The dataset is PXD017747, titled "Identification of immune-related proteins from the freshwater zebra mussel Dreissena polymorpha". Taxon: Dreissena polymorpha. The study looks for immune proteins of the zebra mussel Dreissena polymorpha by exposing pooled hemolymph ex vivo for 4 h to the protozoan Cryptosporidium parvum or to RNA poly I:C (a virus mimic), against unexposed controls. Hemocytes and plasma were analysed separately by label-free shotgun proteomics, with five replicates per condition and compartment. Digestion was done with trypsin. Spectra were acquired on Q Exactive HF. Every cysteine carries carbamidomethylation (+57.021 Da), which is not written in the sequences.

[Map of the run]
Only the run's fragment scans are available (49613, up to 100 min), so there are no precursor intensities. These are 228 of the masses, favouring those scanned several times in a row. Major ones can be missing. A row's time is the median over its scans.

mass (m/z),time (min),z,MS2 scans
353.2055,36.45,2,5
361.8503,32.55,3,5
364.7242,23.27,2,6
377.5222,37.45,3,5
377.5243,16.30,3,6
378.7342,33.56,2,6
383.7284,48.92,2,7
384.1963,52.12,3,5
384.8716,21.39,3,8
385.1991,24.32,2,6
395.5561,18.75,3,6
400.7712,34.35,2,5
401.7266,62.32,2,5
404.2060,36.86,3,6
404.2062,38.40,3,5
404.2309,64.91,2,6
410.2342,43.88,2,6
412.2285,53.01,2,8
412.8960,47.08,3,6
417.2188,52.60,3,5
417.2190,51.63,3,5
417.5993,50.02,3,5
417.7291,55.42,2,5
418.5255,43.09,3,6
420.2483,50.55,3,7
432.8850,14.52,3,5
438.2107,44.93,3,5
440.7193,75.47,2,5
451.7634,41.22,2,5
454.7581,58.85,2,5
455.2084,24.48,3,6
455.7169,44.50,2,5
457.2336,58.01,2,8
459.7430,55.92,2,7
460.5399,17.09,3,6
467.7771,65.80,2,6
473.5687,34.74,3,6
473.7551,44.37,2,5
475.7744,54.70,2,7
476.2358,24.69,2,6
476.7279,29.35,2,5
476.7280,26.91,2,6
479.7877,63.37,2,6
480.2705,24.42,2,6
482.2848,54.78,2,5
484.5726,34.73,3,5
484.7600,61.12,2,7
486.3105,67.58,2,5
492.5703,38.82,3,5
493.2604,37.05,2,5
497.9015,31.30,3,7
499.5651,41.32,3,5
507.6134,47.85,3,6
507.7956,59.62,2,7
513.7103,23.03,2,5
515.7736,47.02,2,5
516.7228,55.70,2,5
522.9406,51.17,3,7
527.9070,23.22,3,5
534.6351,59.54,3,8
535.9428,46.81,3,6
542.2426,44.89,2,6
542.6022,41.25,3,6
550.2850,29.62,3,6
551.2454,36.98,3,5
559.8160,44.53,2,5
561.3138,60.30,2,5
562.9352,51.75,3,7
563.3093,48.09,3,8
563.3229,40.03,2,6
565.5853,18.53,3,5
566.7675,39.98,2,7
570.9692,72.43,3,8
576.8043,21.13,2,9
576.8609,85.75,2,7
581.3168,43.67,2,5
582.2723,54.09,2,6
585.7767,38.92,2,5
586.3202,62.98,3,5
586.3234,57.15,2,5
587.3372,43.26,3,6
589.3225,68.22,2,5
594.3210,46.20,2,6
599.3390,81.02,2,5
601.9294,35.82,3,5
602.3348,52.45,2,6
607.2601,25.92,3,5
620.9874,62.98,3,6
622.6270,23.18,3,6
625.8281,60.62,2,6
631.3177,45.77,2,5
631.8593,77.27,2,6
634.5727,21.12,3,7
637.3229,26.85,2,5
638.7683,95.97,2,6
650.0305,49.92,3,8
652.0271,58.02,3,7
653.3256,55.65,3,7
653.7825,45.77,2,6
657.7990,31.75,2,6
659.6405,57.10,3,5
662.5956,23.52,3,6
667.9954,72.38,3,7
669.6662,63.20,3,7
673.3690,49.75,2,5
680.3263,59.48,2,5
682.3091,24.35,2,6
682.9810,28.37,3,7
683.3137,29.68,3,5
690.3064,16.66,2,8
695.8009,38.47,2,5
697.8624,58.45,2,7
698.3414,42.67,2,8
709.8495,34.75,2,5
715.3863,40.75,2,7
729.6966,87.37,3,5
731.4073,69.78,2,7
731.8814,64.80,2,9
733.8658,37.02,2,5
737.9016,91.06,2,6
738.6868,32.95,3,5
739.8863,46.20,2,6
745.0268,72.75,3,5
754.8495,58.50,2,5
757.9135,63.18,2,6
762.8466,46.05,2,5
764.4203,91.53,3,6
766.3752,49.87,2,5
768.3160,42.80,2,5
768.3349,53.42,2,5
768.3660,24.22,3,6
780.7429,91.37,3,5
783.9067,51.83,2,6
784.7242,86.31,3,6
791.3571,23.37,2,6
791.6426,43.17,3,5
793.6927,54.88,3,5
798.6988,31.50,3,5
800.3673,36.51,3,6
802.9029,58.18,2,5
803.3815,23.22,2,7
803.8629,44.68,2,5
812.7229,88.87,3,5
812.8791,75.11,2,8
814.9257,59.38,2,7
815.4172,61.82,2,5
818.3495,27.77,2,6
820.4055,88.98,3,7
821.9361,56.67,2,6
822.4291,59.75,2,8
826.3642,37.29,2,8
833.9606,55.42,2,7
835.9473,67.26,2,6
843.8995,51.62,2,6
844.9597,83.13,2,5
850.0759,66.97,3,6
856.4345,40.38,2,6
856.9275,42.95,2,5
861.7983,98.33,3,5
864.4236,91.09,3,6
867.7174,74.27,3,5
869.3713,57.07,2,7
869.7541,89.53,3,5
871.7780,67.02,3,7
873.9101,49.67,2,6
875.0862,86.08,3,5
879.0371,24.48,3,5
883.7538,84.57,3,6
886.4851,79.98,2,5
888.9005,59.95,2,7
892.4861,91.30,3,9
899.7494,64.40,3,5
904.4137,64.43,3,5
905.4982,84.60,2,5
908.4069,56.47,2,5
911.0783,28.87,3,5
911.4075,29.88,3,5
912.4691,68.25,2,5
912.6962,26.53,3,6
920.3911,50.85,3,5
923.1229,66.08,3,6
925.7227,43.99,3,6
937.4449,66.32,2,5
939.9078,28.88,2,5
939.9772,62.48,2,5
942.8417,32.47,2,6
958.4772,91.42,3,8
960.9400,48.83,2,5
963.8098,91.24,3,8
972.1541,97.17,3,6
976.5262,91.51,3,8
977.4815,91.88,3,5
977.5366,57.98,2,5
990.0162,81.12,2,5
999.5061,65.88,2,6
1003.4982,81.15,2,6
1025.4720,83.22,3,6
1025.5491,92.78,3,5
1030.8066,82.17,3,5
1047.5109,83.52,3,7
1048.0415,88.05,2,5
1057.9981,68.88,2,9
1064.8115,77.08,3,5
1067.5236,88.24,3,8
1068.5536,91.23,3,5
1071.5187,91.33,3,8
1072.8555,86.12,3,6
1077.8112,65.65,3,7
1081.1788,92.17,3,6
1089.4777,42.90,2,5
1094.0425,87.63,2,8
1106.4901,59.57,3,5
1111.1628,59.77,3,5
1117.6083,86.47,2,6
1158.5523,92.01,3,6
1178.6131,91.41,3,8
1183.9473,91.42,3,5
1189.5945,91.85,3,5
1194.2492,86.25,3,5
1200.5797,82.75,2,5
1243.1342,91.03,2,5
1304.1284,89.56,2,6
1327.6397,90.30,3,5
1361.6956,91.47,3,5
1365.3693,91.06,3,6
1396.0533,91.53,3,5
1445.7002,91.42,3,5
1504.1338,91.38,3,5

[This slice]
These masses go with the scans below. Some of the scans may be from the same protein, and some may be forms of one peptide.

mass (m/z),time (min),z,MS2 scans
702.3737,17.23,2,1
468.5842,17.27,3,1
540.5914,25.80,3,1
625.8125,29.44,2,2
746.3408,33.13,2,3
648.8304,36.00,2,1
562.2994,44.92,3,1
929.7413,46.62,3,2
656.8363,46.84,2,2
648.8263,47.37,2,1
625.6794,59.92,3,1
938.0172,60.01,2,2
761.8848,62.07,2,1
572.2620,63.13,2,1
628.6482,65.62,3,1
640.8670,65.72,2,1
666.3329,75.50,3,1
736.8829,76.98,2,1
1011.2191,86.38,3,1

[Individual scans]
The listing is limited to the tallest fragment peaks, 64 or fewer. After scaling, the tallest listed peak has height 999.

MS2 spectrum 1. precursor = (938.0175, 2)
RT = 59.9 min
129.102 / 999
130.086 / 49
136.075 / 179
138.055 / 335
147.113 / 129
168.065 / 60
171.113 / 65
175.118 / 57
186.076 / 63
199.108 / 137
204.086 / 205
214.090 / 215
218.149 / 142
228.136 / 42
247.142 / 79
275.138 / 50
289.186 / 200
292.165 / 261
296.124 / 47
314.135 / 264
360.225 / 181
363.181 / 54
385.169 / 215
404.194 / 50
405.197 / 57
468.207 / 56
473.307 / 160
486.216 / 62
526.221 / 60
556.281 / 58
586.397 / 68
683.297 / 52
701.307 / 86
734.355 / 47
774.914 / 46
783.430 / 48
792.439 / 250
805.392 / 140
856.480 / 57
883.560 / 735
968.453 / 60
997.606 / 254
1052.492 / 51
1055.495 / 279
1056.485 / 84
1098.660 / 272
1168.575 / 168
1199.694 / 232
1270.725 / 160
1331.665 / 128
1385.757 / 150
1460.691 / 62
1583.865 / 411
Suggested sequence: YKPTDATTNPSLILAAAK
Estimated probability: 0.99
From: Transaldolase (DPMN_053772, A0A9D4HP54)
Marked peaks:
  129.102 y1-H2O
  130.086 y1-NH3
  136.075 imm. Y
  147.113 y1
  171.113 internal PT-CO
  199.108 internal PT
  218.149 y2
  275.138 b2-NH3
  289.186 y3
  292.165 b2
  296.124 internal PTD-H2O
  314.135 internal PTD
  360.225 y4
  385.169 internal PTDA
  473.307 y5
  486.216 internal PTDAT
  586.397 y6
  783.430 y16-H2O^2
  792.439 y16^2
  856.480 y17^2
  883.560 y9
  997.606 y10
  1098.660 y11
  1199.694 y12
  1270.725 y13
  1385.757 y14
  1583.865 y16

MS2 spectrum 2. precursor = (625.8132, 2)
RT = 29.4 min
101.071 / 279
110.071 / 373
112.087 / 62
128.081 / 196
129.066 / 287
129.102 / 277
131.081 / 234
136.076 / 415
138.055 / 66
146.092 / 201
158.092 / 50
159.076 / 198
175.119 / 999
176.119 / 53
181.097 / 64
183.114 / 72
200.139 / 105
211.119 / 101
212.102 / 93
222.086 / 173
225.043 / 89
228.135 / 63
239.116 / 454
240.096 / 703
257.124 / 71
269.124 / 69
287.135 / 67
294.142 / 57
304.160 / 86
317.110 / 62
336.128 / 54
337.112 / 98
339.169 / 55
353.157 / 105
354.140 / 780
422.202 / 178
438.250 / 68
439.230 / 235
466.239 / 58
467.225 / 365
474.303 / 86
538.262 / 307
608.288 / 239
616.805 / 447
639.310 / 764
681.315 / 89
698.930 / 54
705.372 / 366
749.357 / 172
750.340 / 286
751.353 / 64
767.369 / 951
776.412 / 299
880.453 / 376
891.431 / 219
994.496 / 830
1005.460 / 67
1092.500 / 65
Suggested sequence: QQNIQTAYER
Estimated probability: 0.99
From: SRCR domain-containing protein (DPMN_063563, A0A9D4CBS7)
Marked peaks:
  101.071 a1
  112.087 imm. R-NH3
  136.076 imm. Y
  158.092 y1-NH3
  175.119 y1
  200.139 internal NI-CO
  228.135 internal NI
  239.116 b2-H2O
  240.096 b2-NH3
  257.124 b2
  287.135 y2-NH3
  304.160 y2
  353.157 b3-H2O
  354.140 b3-NH3
  466.239 b4-H2O
  467.225 y3
  538.262 y4
  616.805 p-H2O^2
  639.310 y5
  749.357 y6-H2O
  750.340 y6-NH3
  767.369 y6
  880.453 y7
  994.496 y8

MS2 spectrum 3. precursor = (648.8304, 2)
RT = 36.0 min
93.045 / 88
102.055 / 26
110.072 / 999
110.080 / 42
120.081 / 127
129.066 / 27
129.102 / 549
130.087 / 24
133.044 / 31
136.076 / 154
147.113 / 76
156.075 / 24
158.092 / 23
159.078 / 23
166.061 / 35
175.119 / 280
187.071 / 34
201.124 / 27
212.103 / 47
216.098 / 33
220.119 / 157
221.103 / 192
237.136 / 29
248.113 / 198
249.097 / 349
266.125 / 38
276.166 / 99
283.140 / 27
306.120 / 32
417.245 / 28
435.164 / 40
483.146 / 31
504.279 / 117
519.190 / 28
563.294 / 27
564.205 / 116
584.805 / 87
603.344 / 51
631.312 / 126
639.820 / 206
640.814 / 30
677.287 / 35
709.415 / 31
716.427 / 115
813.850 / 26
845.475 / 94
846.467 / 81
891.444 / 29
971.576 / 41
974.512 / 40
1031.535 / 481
Suggested sequence: QHGEELVSIER
Estimated probability: 0.99
From: C1q domain-containing protein (DPMN_162616, A0A9D4IUK5)
Marked peaks:
  102.055 imm. E
  110.072 imm. H
  158.092 y1-NH3
  159.078 internal GE-CO
  175.119 y1
  187.071 internal GE
  201.124 internal SI
  248.113 b2-H2O
  249.097 b2-NH3
  266.125 b2
  306.120 b3-NH3
  417.245 y3
  435.164 b4-NH3
  504.279 y4
  564.205 b5-NH3
  584.805 y10^2
  603.344 y5
  639.820 p-H2O^2
  677.287 b6-NH3
  716.427 y6
  845.475 y7
  974.512 y8
  1031.535 y9

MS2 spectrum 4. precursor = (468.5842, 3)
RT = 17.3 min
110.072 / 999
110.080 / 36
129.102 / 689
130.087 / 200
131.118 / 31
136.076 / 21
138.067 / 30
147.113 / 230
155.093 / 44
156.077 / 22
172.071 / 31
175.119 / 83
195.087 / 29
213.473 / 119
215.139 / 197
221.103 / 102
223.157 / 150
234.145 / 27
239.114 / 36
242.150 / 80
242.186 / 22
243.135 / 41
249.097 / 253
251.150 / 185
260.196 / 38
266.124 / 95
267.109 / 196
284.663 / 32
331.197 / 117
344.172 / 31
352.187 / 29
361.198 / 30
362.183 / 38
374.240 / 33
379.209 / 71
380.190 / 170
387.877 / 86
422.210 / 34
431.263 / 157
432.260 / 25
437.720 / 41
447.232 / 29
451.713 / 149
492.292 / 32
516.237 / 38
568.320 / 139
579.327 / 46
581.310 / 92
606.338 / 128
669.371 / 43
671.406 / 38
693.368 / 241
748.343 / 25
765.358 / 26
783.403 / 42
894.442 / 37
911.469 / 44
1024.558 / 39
Suggested sequence: IEHLQNTHGNLK
Estimated probability: 0.99
From: C1q domain-containing protein (DPMN_162616, A0A9D4IUK5)
Marked peaks:
  110.072 imm. H
  129.102 y1-H2O
  130.087 y1-NH3
  147.113 y1
  172.071 internal GN
  195.087 internal HG
  215.139 a2
  221.103 internal TH-H2O
  223.157 internal HL-CO
  239.114 internal TH
  242.150 internal LQ
  242.186 y2-H2O
  243.135 b2
  249.097 internal EH-H2O
  251.150 internal HL
  260.196 y2
  267.109 internal EH
  284.663 y5^2
  362.183 b3-H2O
  374.240 y3
  379.209 internal HLQ
  380.190 b3
  387.877 y10^3
  431.263 y4
  447.232 y8-H2O^2
  568.320 y5
  581.310 y10^2
  669.371 y6
  783.403 y7
  894.442 y8-NH3
  911.469 y8
  1024.558 y9

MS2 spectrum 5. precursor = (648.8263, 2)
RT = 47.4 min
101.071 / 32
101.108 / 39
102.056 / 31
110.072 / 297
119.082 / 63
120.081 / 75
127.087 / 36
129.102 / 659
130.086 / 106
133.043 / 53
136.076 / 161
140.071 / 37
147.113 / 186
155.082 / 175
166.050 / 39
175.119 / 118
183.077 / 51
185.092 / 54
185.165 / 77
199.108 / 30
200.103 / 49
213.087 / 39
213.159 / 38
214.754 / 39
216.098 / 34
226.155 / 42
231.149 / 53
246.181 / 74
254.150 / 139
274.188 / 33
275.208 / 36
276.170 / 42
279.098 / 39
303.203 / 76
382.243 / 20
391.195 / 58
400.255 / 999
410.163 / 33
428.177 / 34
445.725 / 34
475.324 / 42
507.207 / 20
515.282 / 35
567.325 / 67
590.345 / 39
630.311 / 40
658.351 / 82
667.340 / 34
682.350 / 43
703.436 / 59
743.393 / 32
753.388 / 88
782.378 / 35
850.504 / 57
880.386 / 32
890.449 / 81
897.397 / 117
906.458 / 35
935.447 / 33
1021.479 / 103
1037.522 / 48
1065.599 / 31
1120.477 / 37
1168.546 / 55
Suggested sequence: KFDYLDDPGVK
Estimated probability: 0.99
From: Transaldolase (DPMN_053772, A0A9D4HP54)
Marked peaks:
  101.108 a1
  120.081 imm. F
  127.087 internal PG-CO
  129.102 y1-H2O
  130.086 y1-NH3
  136.076 imm. Y
  147.113 y1
  155.082 internal PG
  185.092 internal DP-CO
  213.087 internal DP
  246.181 y2
  254.150 internal PGV
  276.170 b2
  279.098 internal DY
  303.203 y3
  382.243 y4-H2O
  391.195 b3
  400.255 y4
  507.207 internal DYLD
  515.282 y5
  630.311 y6
  667.340 b5
  743.393 y7
  782.378 b6
  897.397 b7
  906.458 y8
  1021.479 y9
  1168.546 y10
Probable second peptide in the scan: ETNTFIDSLKK (2+, m/z 648.35): y2 275.208, y4 475.324, y6 703.436, y7 850.504, y9 1065.599

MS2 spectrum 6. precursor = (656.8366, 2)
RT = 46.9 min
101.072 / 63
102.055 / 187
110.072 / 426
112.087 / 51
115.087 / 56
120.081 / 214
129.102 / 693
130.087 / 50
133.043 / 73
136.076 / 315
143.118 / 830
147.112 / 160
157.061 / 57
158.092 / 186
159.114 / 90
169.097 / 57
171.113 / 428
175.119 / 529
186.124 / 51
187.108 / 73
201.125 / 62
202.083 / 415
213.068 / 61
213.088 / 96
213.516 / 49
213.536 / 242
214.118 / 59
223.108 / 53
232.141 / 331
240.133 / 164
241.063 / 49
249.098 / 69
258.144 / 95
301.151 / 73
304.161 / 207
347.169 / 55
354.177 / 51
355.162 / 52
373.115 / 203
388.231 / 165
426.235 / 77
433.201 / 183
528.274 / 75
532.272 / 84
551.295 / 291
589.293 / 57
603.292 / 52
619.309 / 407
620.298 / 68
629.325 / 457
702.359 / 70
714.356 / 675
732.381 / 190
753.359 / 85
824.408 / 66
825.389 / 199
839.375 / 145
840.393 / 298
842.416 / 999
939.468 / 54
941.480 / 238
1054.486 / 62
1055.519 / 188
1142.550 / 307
Suggested sequence: GISNVQYYNVR
Estimated probability: 0.99
From: SRCR domain-containing protein (DPMN_063563, A0A9D4CBS7)
Marked peaks:
  101.072 imm. Q
  112.087 imm. R-NH3
  136.076 imm. Y
  143.118 a2
  158.092 y1-NH3
  171.113 b2
  175.119 y1
  186.124 internal NV-CO
  201.125 internal IS
  202.083 internal SN
  214.118 internal NV
  240.133 b3-H2O
  258.144 b3
  301.151 internal SNV
  354.177 b4-H2O
  355.162 b4-NH3
  388.231 y3
  528.274 y8^2
  551.295 y4
  619.309 y10-H2O^2
  714.356 y5
  825.389 y6-NH3
  842.416 y6
  941.480 y7
  1055.519 y8
  1142.550 y9

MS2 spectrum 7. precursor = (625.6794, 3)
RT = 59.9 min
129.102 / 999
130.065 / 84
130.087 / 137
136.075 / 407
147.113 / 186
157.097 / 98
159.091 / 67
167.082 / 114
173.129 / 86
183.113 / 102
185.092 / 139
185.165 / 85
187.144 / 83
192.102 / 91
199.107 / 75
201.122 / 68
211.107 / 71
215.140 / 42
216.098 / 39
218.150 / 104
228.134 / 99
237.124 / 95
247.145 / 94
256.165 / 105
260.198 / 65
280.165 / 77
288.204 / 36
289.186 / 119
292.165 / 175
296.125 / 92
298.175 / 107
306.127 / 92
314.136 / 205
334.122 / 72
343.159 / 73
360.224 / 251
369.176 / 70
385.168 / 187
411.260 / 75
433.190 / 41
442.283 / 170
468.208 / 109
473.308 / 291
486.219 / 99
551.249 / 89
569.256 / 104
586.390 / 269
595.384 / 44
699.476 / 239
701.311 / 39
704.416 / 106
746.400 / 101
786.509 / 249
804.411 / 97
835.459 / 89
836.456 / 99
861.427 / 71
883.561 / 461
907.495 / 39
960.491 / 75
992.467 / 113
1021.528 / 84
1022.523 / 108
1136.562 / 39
Same neutral mass as scan 1, in a different charge state and at about the same time. Shared peaks include scan 1's b2, y1, y2, y3, y4, y5, y6 and y9.
Suggested sequence: YKPTDATTNPSLILAAAK
Estimated probability: 0.99
From: Transaldolase (DPMN_053772, A0A9D4HP54)
Marked peaks:
  129.102 y1-H2O
  130.087 y1-NH3
  136.075 imm. Y
  147.113 y1
  201.122 y2-NH3
  218.150 y2
  237.124 b4-NH3^2
  256.165 internal LAA
  280.165 internal PSL-H2O
  289.186 y3
  292.165 b2
  296.125 internal PTD-H2O
  298.175 internal PSL
  314.136 internal PTD
  360.224 y4
  411.260 internal PSLI
  442.283 y9^2
  473.308 y5
  486.219 internal PTDAT
  586.390 y6
  595.384 internal PSLILA
  699.476 y7
  786.509 y8
  883.561 y9
  992.467 b9

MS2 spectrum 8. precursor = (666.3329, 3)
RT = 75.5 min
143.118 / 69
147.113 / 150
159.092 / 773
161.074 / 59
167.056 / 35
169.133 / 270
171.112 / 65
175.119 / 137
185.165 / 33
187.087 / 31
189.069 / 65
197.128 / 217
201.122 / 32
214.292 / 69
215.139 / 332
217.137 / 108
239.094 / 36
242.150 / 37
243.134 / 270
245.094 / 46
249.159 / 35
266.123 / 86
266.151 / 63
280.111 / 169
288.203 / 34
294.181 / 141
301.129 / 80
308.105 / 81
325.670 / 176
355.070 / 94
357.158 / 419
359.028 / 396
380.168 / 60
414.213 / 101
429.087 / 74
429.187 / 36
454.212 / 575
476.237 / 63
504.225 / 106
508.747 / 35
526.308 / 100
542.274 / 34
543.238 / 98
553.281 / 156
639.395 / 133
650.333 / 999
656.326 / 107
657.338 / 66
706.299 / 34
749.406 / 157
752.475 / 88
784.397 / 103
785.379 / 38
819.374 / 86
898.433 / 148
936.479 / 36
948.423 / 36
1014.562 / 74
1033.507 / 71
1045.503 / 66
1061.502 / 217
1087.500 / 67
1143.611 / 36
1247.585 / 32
Suggested sequence: LEIYHQNYWVPVCFK selected as M+1
Estimated probability: 0.99
From: SRCR domain-containing protein (DPMN_063563, A0A9D4CBS7)
Marked peaks:
  147.113 y1
  159.092 imm. W
  169.133 internal VP-CO
  197.128 internal VP
  215.139 a2
  243.134 b2
  266.123 internal HQ
  280.111 internal CF-CO
  294.181 y2
  301.129 internal YH
  308.105 internal CF
  325.670 y5^2
  357.158 internal PVC
  380.168 internal HQN
  414.213 internal IYH
  429.187 internal YHQ
  454.212 y3
  504.225 internal PVCF
  542.274 internal IYHQ
  553.281 y4
  650.333 y5
  749.406 y6
  784.397 b6
  898.433 b7
  1033.507 a8
  1061.502 b8
  1247.585 b9

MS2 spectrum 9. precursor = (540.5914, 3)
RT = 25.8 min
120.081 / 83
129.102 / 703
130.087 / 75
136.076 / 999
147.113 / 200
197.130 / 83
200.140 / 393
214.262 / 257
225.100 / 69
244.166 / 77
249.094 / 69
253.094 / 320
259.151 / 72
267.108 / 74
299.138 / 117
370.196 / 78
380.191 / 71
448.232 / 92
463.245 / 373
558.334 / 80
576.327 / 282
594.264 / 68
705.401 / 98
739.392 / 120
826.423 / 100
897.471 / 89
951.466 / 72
Suggested sequence: NIDHNEASYICRK
Estimated probability: 0.99
From: SRCR domain-containing protein (DPMN_063563, A0A9D4CBS7)
Marked peaks:
  129.102 y1-H2O
  130.087 y1-NH3
  136.076 imm. Y
  147.113 y1
  200.140 a2
  225.100 internal DH-CO
  253.094 internal DH
  370.196 y5^2
  463.245 y3
  576.327 y4
  594.264 b5
  739.392 y5
  826.423 y6
  897.471 y7

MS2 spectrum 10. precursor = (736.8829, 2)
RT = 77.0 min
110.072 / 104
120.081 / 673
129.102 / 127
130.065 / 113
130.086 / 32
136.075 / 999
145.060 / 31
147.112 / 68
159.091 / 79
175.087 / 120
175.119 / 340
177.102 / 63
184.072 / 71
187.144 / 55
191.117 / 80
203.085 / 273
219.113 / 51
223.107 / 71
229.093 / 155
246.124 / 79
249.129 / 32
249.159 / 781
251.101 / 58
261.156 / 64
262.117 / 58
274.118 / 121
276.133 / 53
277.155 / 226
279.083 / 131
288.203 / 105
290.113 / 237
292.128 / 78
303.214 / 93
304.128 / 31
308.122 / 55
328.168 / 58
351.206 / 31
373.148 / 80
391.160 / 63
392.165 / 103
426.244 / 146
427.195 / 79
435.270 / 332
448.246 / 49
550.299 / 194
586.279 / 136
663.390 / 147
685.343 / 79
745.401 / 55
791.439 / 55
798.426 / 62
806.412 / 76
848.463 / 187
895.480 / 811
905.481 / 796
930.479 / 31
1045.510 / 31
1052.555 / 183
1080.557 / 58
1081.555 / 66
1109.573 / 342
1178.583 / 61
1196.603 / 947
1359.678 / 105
Suggested sequence: IYSGFGGQIDFIR
Estimated probability: 0.99
From: Acetyl-CoA hydrolase (DPMN_118907, A0A9D4GI90)
Marked peaks:
  120.081 imm. F
  136.075 imm. Y
  145.060 internal SG
  175.119 y1
  223.107 internal YS-CO
  249.159 a2
  251.101 internal YS
  262.117 internal GFG
  274.118 internal SGF-H2O
  277.155 b2
  288.203 y2
  290.113 internal YSG-H2O
  292.128 internal SGF
  308.122 internal YSG
  435.270 y3
  550.299 y4
  663.390 y5
  791.439 y6
  848.463 y7
  905.481 y8
  1052.555 y9
  1109.573 y10
  1178.583 y11-H2O
  1196.603 y11
  1359.678 y12

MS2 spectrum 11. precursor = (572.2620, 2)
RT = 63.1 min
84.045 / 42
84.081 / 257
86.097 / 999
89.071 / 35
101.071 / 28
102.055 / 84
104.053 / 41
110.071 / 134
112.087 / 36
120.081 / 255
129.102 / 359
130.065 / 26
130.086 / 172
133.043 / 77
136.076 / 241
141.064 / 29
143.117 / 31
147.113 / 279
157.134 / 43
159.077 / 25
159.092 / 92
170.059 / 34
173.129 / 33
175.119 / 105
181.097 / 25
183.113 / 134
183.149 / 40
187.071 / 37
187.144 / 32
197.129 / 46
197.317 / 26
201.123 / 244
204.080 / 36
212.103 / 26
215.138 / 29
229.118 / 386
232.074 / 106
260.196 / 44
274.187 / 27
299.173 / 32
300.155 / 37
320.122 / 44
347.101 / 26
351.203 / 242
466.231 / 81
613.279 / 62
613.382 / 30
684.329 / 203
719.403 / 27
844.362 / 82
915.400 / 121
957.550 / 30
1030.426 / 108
Suggested sequence: LDACAFDGFK
Estimated probability: 0.99
From: SRCR domain-containing protein (DPMN_063563, A0A9D4CBS7)
Marked peaks:
  84.081 imm. K-NH3
  86.097 imm. L/I
  120.081 imm. F
  129.102 y1-H2O
  130.086 y1-NH3
  133.043 imm. C(cam)
  147.113 y1
  159.077 internal DA-CO
  187.071 internal DA
  201.123 a2
  204.080 internal AC-CO
  229.118 b2
  232.074 internal AC
  300.155 b3
  320.122 internal FDG
  347.101 internal DAC
  351.203 y3
  466.231 y4
  684.329 y6
  844.362 y7
  915.400 y8
  1030.426 y9

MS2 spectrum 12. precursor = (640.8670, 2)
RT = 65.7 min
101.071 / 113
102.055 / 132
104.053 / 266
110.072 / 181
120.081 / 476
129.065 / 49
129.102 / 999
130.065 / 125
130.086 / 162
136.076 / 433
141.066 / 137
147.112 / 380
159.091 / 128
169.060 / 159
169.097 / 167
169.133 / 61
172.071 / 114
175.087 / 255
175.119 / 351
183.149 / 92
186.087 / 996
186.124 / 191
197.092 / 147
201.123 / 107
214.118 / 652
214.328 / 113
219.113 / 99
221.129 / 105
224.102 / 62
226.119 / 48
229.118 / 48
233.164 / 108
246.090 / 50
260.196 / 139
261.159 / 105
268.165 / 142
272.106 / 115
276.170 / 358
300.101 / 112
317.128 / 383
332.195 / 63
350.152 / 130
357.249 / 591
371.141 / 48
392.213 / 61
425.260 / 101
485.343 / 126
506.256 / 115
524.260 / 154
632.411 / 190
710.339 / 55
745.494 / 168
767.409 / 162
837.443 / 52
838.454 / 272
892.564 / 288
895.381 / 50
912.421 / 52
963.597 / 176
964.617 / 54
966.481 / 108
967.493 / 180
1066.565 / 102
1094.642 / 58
Suggested sequence: ANMAFIFKPLK selected as M+1
Estimated probability: 0.99
From: SRCR domain-containing protein (DPMN_063563, A0A9D4CBS7)
Marked peaks:
  104.053 imm. M
  120.081 imm. F
  129.102 y1-H2O
  130.086 y1-NH3
  147.112 y1
  169.060 b2-NH3
  186.087 b2
  260.196 y2
  300.101 b3-NH3
  317.128 b3
  332.195 internal AFI
  350.152 internal MAF
  357.249 y3
  371.141 b4-NH3
  485.343 y4
  632.411 y5
  745.494 y6
  892.564 y7
  963.597 y8
  1094.642 y9

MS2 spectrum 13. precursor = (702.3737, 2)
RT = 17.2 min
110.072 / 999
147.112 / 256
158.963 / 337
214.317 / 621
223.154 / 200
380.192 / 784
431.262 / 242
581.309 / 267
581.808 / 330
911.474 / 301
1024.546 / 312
The same neutral mass as scan 4, in a different charge state and at about the same time. Shared peaks include scan 4's b3, y1, y4, y8, y9 and y10^2.
Suggested sequence: IEHLQNTHGNLK
Estimated probability: 0.90
From: C1q domain-containing protein (DPMN_162616, A0A9D4IUK5)
Marked peaks:
  110.072 imm. H
  147.112 y1
  380.192 b3
  431.262 y4
  581.309 y10^2
  581.808 y10^2 iso1
  911.474 y8
  1024.546 y9

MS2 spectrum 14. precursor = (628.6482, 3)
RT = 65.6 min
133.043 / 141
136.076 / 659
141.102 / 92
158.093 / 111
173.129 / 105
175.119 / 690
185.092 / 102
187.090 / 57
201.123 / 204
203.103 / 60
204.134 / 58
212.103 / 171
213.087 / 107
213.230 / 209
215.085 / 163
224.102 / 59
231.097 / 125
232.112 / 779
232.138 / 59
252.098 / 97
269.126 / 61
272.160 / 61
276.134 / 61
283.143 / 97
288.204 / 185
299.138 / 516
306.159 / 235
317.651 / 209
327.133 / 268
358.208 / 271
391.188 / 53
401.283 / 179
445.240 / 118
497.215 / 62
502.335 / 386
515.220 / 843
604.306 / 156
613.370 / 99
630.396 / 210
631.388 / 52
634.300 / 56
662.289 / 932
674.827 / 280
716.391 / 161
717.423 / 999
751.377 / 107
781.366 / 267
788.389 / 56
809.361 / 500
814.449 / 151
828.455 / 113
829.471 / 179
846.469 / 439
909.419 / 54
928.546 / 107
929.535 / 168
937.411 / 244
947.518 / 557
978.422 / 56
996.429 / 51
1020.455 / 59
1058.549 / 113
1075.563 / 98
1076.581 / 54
Suggested sequence: ERNDFFQTESQTLLR
Estimated probability: 0.99
From: SRCR domain-containing protein (DPMN_063563, A0A9D4CBS7)
Marked peaks:
  158.093 y1-NH3
  175.119 y1
  203.103 internal TE-CO
  213.087 internal TE-H2O
  231.097 internal TE
  269.126 b2-NH3
  276.134 internal FQ
  288.204 y2
  401.283 y3
  497.215 b4-H2O
  502.335 y4
  515.220 b4
  613.370 y5-NH3
  630.396 y5
  662.289 b5
  717.423 y6
  781.366 a6
  809.361 b6
  828.455 y7-H2O
  846.469 y7
  909.419 a7
  937.411 b7
  947.518 y8
  1020.455 b8-H2O
  1058.549 y9-NH3
  1075.563 y9

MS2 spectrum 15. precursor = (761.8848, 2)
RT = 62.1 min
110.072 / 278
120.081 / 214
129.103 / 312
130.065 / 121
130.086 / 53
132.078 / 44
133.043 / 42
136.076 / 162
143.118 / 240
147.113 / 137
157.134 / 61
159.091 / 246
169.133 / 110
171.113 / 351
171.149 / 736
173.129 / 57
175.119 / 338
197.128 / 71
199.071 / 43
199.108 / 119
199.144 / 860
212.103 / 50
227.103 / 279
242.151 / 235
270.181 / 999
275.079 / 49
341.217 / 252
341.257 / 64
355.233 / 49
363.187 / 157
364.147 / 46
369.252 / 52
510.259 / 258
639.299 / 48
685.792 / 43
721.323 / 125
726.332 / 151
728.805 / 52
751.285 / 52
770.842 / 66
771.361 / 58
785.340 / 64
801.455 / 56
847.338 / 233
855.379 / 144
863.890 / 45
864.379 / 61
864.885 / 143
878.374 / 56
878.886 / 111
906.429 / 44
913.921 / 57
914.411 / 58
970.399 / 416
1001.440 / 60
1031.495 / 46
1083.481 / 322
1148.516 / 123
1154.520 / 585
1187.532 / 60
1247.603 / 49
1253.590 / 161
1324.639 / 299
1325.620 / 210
Suggested sequence: VVAVAIDESEFSEK
Estimated probability: 0.99
From: UspA domain-containing protein (DPMN_118414, A0A9D4JLW2)
Marked peaks:
  120.081 imm. F
  129.103 y1-H2O
  130.086 y1-NH3
  143.118 internal VA-CO
  147.113 y1
  171.113 internal VA
  171.149 a2
  199.144 b2
  242.151 internal AVA
  270.181 b3
  341.217 internal VAVA
  341.257 a4
  355.233 internal AVAI
  363.187 y3
  364.147 internal SEF
  369.252 b4
  510.259 y4
  639.299 y5
  726.332 y6
  855.379 y7
  970.399 y8
  1083.481 y9
  1154.520 y10
  1247.603 b12
  1253.590 y11
  1324.639 y12

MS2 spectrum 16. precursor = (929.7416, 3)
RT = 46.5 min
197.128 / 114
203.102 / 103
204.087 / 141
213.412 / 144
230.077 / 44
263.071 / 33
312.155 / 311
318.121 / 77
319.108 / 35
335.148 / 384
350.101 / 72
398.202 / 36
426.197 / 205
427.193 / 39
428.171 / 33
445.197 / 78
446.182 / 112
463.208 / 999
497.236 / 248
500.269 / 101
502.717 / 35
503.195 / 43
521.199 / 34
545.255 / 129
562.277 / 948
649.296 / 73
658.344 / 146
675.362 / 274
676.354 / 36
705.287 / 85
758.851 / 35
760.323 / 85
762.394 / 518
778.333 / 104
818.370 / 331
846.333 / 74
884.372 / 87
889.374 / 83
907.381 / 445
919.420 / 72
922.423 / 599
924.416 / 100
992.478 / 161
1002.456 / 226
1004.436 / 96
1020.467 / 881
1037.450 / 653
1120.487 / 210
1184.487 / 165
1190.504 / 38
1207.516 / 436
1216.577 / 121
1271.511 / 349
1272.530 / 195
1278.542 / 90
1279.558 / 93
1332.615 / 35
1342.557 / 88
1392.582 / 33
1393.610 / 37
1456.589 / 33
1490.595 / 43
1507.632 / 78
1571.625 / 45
Suggested sequence: TTCGTKEEIPVDNASM(+15.99)DCSIVQCR
Estimated probability: 0.75
Also possible: anything else 0.25
Marked peaks:
  197.128 internal PV
  203.102 b2
  230.077 internal DN
  263.071 internal M(+15.99)D
  312.155 internal PVD
  318.121 y2-NH3
  319.108 internal TCG
  335.148 y2
  350.101 internal SM(+15.99)D
  426.197 internal PVDN
  445.197 y3-H2O
  446.182 y3-NH3
  463.208 y3
  497.236 internal PVDNA
  500.269 internal KEEI
  503.195 b5-H2O
  521.199 b5
  545.255 y4-NH3
  562.277 y4
  649.296 b6
  675.362 y5
  758.851 b14^2
  760.323 b7-H2O
  762.394 y6
  778.333 b7
  884.372 y15^2
  889.374 b8-H2O
  907.381 b8
  922.423 y7
  1002.456 b9-H2O
  1020.467 b9
  1037.450 y8
  1120.487 y9-CH4SO
  1184.487 y9
  1207.516 y10-CH4SO
  1216.577 b11
  1271.511 y10
  1342.557 y11
  1456.589 y12
  1507.632 y13-CH4SO
  1571.625 y13

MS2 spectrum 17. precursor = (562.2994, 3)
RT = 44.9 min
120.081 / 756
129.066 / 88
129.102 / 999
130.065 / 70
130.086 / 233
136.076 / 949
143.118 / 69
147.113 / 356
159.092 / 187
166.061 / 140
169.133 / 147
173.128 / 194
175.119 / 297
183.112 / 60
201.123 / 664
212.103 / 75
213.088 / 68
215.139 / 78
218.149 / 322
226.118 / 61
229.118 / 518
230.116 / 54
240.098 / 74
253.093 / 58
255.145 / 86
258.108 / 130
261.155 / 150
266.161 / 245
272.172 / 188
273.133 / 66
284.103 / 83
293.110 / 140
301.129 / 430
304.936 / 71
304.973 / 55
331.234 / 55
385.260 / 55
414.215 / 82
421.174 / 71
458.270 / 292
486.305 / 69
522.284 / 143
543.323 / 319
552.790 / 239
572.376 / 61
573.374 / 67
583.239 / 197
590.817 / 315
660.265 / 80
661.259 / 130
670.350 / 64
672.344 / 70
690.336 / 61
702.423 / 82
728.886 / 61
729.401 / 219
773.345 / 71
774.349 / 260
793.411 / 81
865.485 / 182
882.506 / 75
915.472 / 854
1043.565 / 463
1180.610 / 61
Suggested sequence: VEIYHKGEWGTIPR
Estimated probability: 0.99
From: SRCR domain-containing protein (DPMN_063563, A0A9D4CBS7)
Marked peaks:
  136.076 imm. Y
  159.092 imm. W
  175.119 y1
  201.123 a2
  215.139 internal TI
  229.118 b2
  255.145 y2-NH3
  266.161 internal HK
  272.172 y2
  273.133 internal YH-CO
  301.129 internal YH
  385.260 y3
  414.215 internal IYH
  486.305 y4
  522.284 y9^2
  543.323 y5
  590.817 y10^2
  672.344 y11^2
  728.886 y12^2
  729.401 y6
  793.411 y13^2
  915.472 y8
  1043.565 y9
  1180.610 y10

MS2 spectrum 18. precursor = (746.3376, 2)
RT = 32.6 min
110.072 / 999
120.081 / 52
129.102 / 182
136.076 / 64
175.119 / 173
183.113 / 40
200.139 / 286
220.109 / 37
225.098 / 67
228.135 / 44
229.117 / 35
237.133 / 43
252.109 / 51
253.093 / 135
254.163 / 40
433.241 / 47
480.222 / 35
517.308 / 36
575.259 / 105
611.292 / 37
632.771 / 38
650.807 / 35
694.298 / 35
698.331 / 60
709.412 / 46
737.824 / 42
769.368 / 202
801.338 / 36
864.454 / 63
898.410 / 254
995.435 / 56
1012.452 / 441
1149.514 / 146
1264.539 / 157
Compared with scan 9, the neutral mass is about 128.09 Da lighter. Shifted by that mass: scan 9's y5 to 611.292 (y4 here), y6 to 698.331 (y5 here), y7 to 769.368 (y6 here).
Suggested sequence: NIDHNEASYICR
Estimated probability: 0.99
From: SRCR domain-containing protein (DPMN_063563, A0A9D4CBS7)
Marked peaks:
  110.072 imm. H
  136.076 imm. Y
  175.119 y1
  200.139 a2
  225.098 internal DH-CO
  228.135 b2
  229.117 internal ID
  252.109 internal HN
  253.093 internal DH
  480.222 b4
  575.259 y9^2
  611.292 y4
  632.771 y10^2
  698.331 y5
  737.824 p-NH3^2
  769.368 y6
  898.410 y7
  995.435 y8-NH3
  1012.452 y8
  1149.514 y9
  1264.539 y10

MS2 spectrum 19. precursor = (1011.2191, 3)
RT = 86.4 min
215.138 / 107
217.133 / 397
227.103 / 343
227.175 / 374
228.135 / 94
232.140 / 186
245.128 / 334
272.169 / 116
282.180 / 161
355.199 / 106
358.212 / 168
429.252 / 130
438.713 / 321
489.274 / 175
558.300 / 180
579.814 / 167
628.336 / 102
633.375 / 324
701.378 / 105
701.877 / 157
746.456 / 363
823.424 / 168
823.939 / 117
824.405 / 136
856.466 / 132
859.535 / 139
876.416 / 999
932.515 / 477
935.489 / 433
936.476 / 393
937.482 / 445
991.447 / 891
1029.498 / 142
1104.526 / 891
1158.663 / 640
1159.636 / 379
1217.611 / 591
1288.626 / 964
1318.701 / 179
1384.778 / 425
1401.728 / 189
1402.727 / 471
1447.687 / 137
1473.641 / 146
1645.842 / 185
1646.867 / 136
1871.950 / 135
Suggested sequence: IIPALTHLLGEPEPFIALLDGNTDKEGR selected as M+2
Estimated probability: 0.99
From: SRCR domain-containing protein (DPMN_063563, A0A9D4CBS7)
Marked peaks:
  215.138 internal LT
  217.133 internal PF-CO
  227.103 internal EP
  227.175 b2
  232.140 y2
  245.128 internal PF
  282.180 internal IPA
  358.212 internal PFI
  429.252 internal PFIA
  438.713 y8^2
  489.274 y4
  633.375 internal PALTHL
  701.378 y13^2
  701.877 y13^2 iso1
  746.456 b7
  823.424 y15^2
  859.535 b8
  876.416 y8
  936.476 y17^2
  991.447 y9
  1029.498 y19^2
  1104.526 y10
  1217.611 y11
  1288.626 y12
  1384.778 b13
  1401.728 y13
  1402.727 y13 iso1
  1645.842 y15
  1871.950 y17

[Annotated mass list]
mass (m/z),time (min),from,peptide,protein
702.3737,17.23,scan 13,IEHLQNTHGNLK,C1q domain-containing protein (A0A9D4IUK5)
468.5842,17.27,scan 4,IEHLQNTHGNLK,C1q domain-containing protein (A0A9D4IUK5)
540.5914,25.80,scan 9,NIDHNEASYICRK,SRCR domain-containing protein (A0A9D4CBS7)
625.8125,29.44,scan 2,QQNIQTAYER,SRCR domain-containing protein (A0A9D4CBS7)
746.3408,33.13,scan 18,NIDHNEASYICR,SRCR domain-containing protein (A0A9D4CBS7)
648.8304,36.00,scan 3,QHGEELVSIER,C1q domain-containing protein (A0A9D4IUK5)
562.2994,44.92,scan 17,VEIYHKGEWGTIPR,SRCR domain-containing protein (A0A9D4CBS7)
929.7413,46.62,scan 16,TTCGTKEEIPVDNASM(+15.99)DCSIVQCR (uncertain),-
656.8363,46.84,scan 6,GISNVQYYNVR,SRCR domain-containing protein (A0A9D4CBS7)
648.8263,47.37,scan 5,KFDYLDDPGVK,Transaldolase (A0A9D4HP54)
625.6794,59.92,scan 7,YKPTDATTNPSLILAAAK,Transaldolase (A0A9D4HP54)
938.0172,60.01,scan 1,YKPTDATTNPSLILAAAK,Transaldolase (A0A9D4HP54)
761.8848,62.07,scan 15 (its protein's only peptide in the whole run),VVAVAIDESEFSEK,UspA domain-containing protein (A0A9D4JLW2) (rests on one peptide)
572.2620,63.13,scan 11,LDACAFDGFK,SRCR domain-containing protein (A0A9D4CBS7)
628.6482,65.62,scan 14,ERNDFFQTESQTLLR,SRCR domain-containing protein (A0A9D4CBS7)
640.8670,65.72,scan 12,ANMAFIFKPLK selected as M+1,SRCR domain-containing protein (A0A9D4CBS7)
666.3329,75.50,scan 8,LEIYHQNYWVPVCFK selected as M+1,SRCR domain-containing protein (A0A9D4CBS7)
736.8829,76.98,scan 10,IYSGFGGQIDFIR,Acetyl-CoA hydrolase (A0A9D4GI90)
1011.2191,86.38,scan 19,IIPALTHLLGEPEPFIALLDGNTDKEGR selected as M+2,SRCR domain-containing protein (A0A9D4CBS7)

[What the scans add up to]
- Scans 1, 5 and 7: 2 peptides of Transaldolase (DPMN_053772, A0A9D4HP54). These scans cover residues 36-53 and 204-214 of its 329 residues.
- Scans 2, 6, 8, 9, 11, 12, 14, 17, 18 and 19: 10 peptides of SRCR domain-containing protein (DPMN_063563, A0A9D4CBS7). These scans cover residues 240-250, 495-519, 739-749, 830-884, 964-978 and 1025-1034 of its 1049 residues.
- Scans 3, 4 and 13: 2 peptides of C1q domain-containing protein (DPMN_162616, A0A9D4IUK5). These scans cover residues 89-99 and 204-215 of its 473 residues.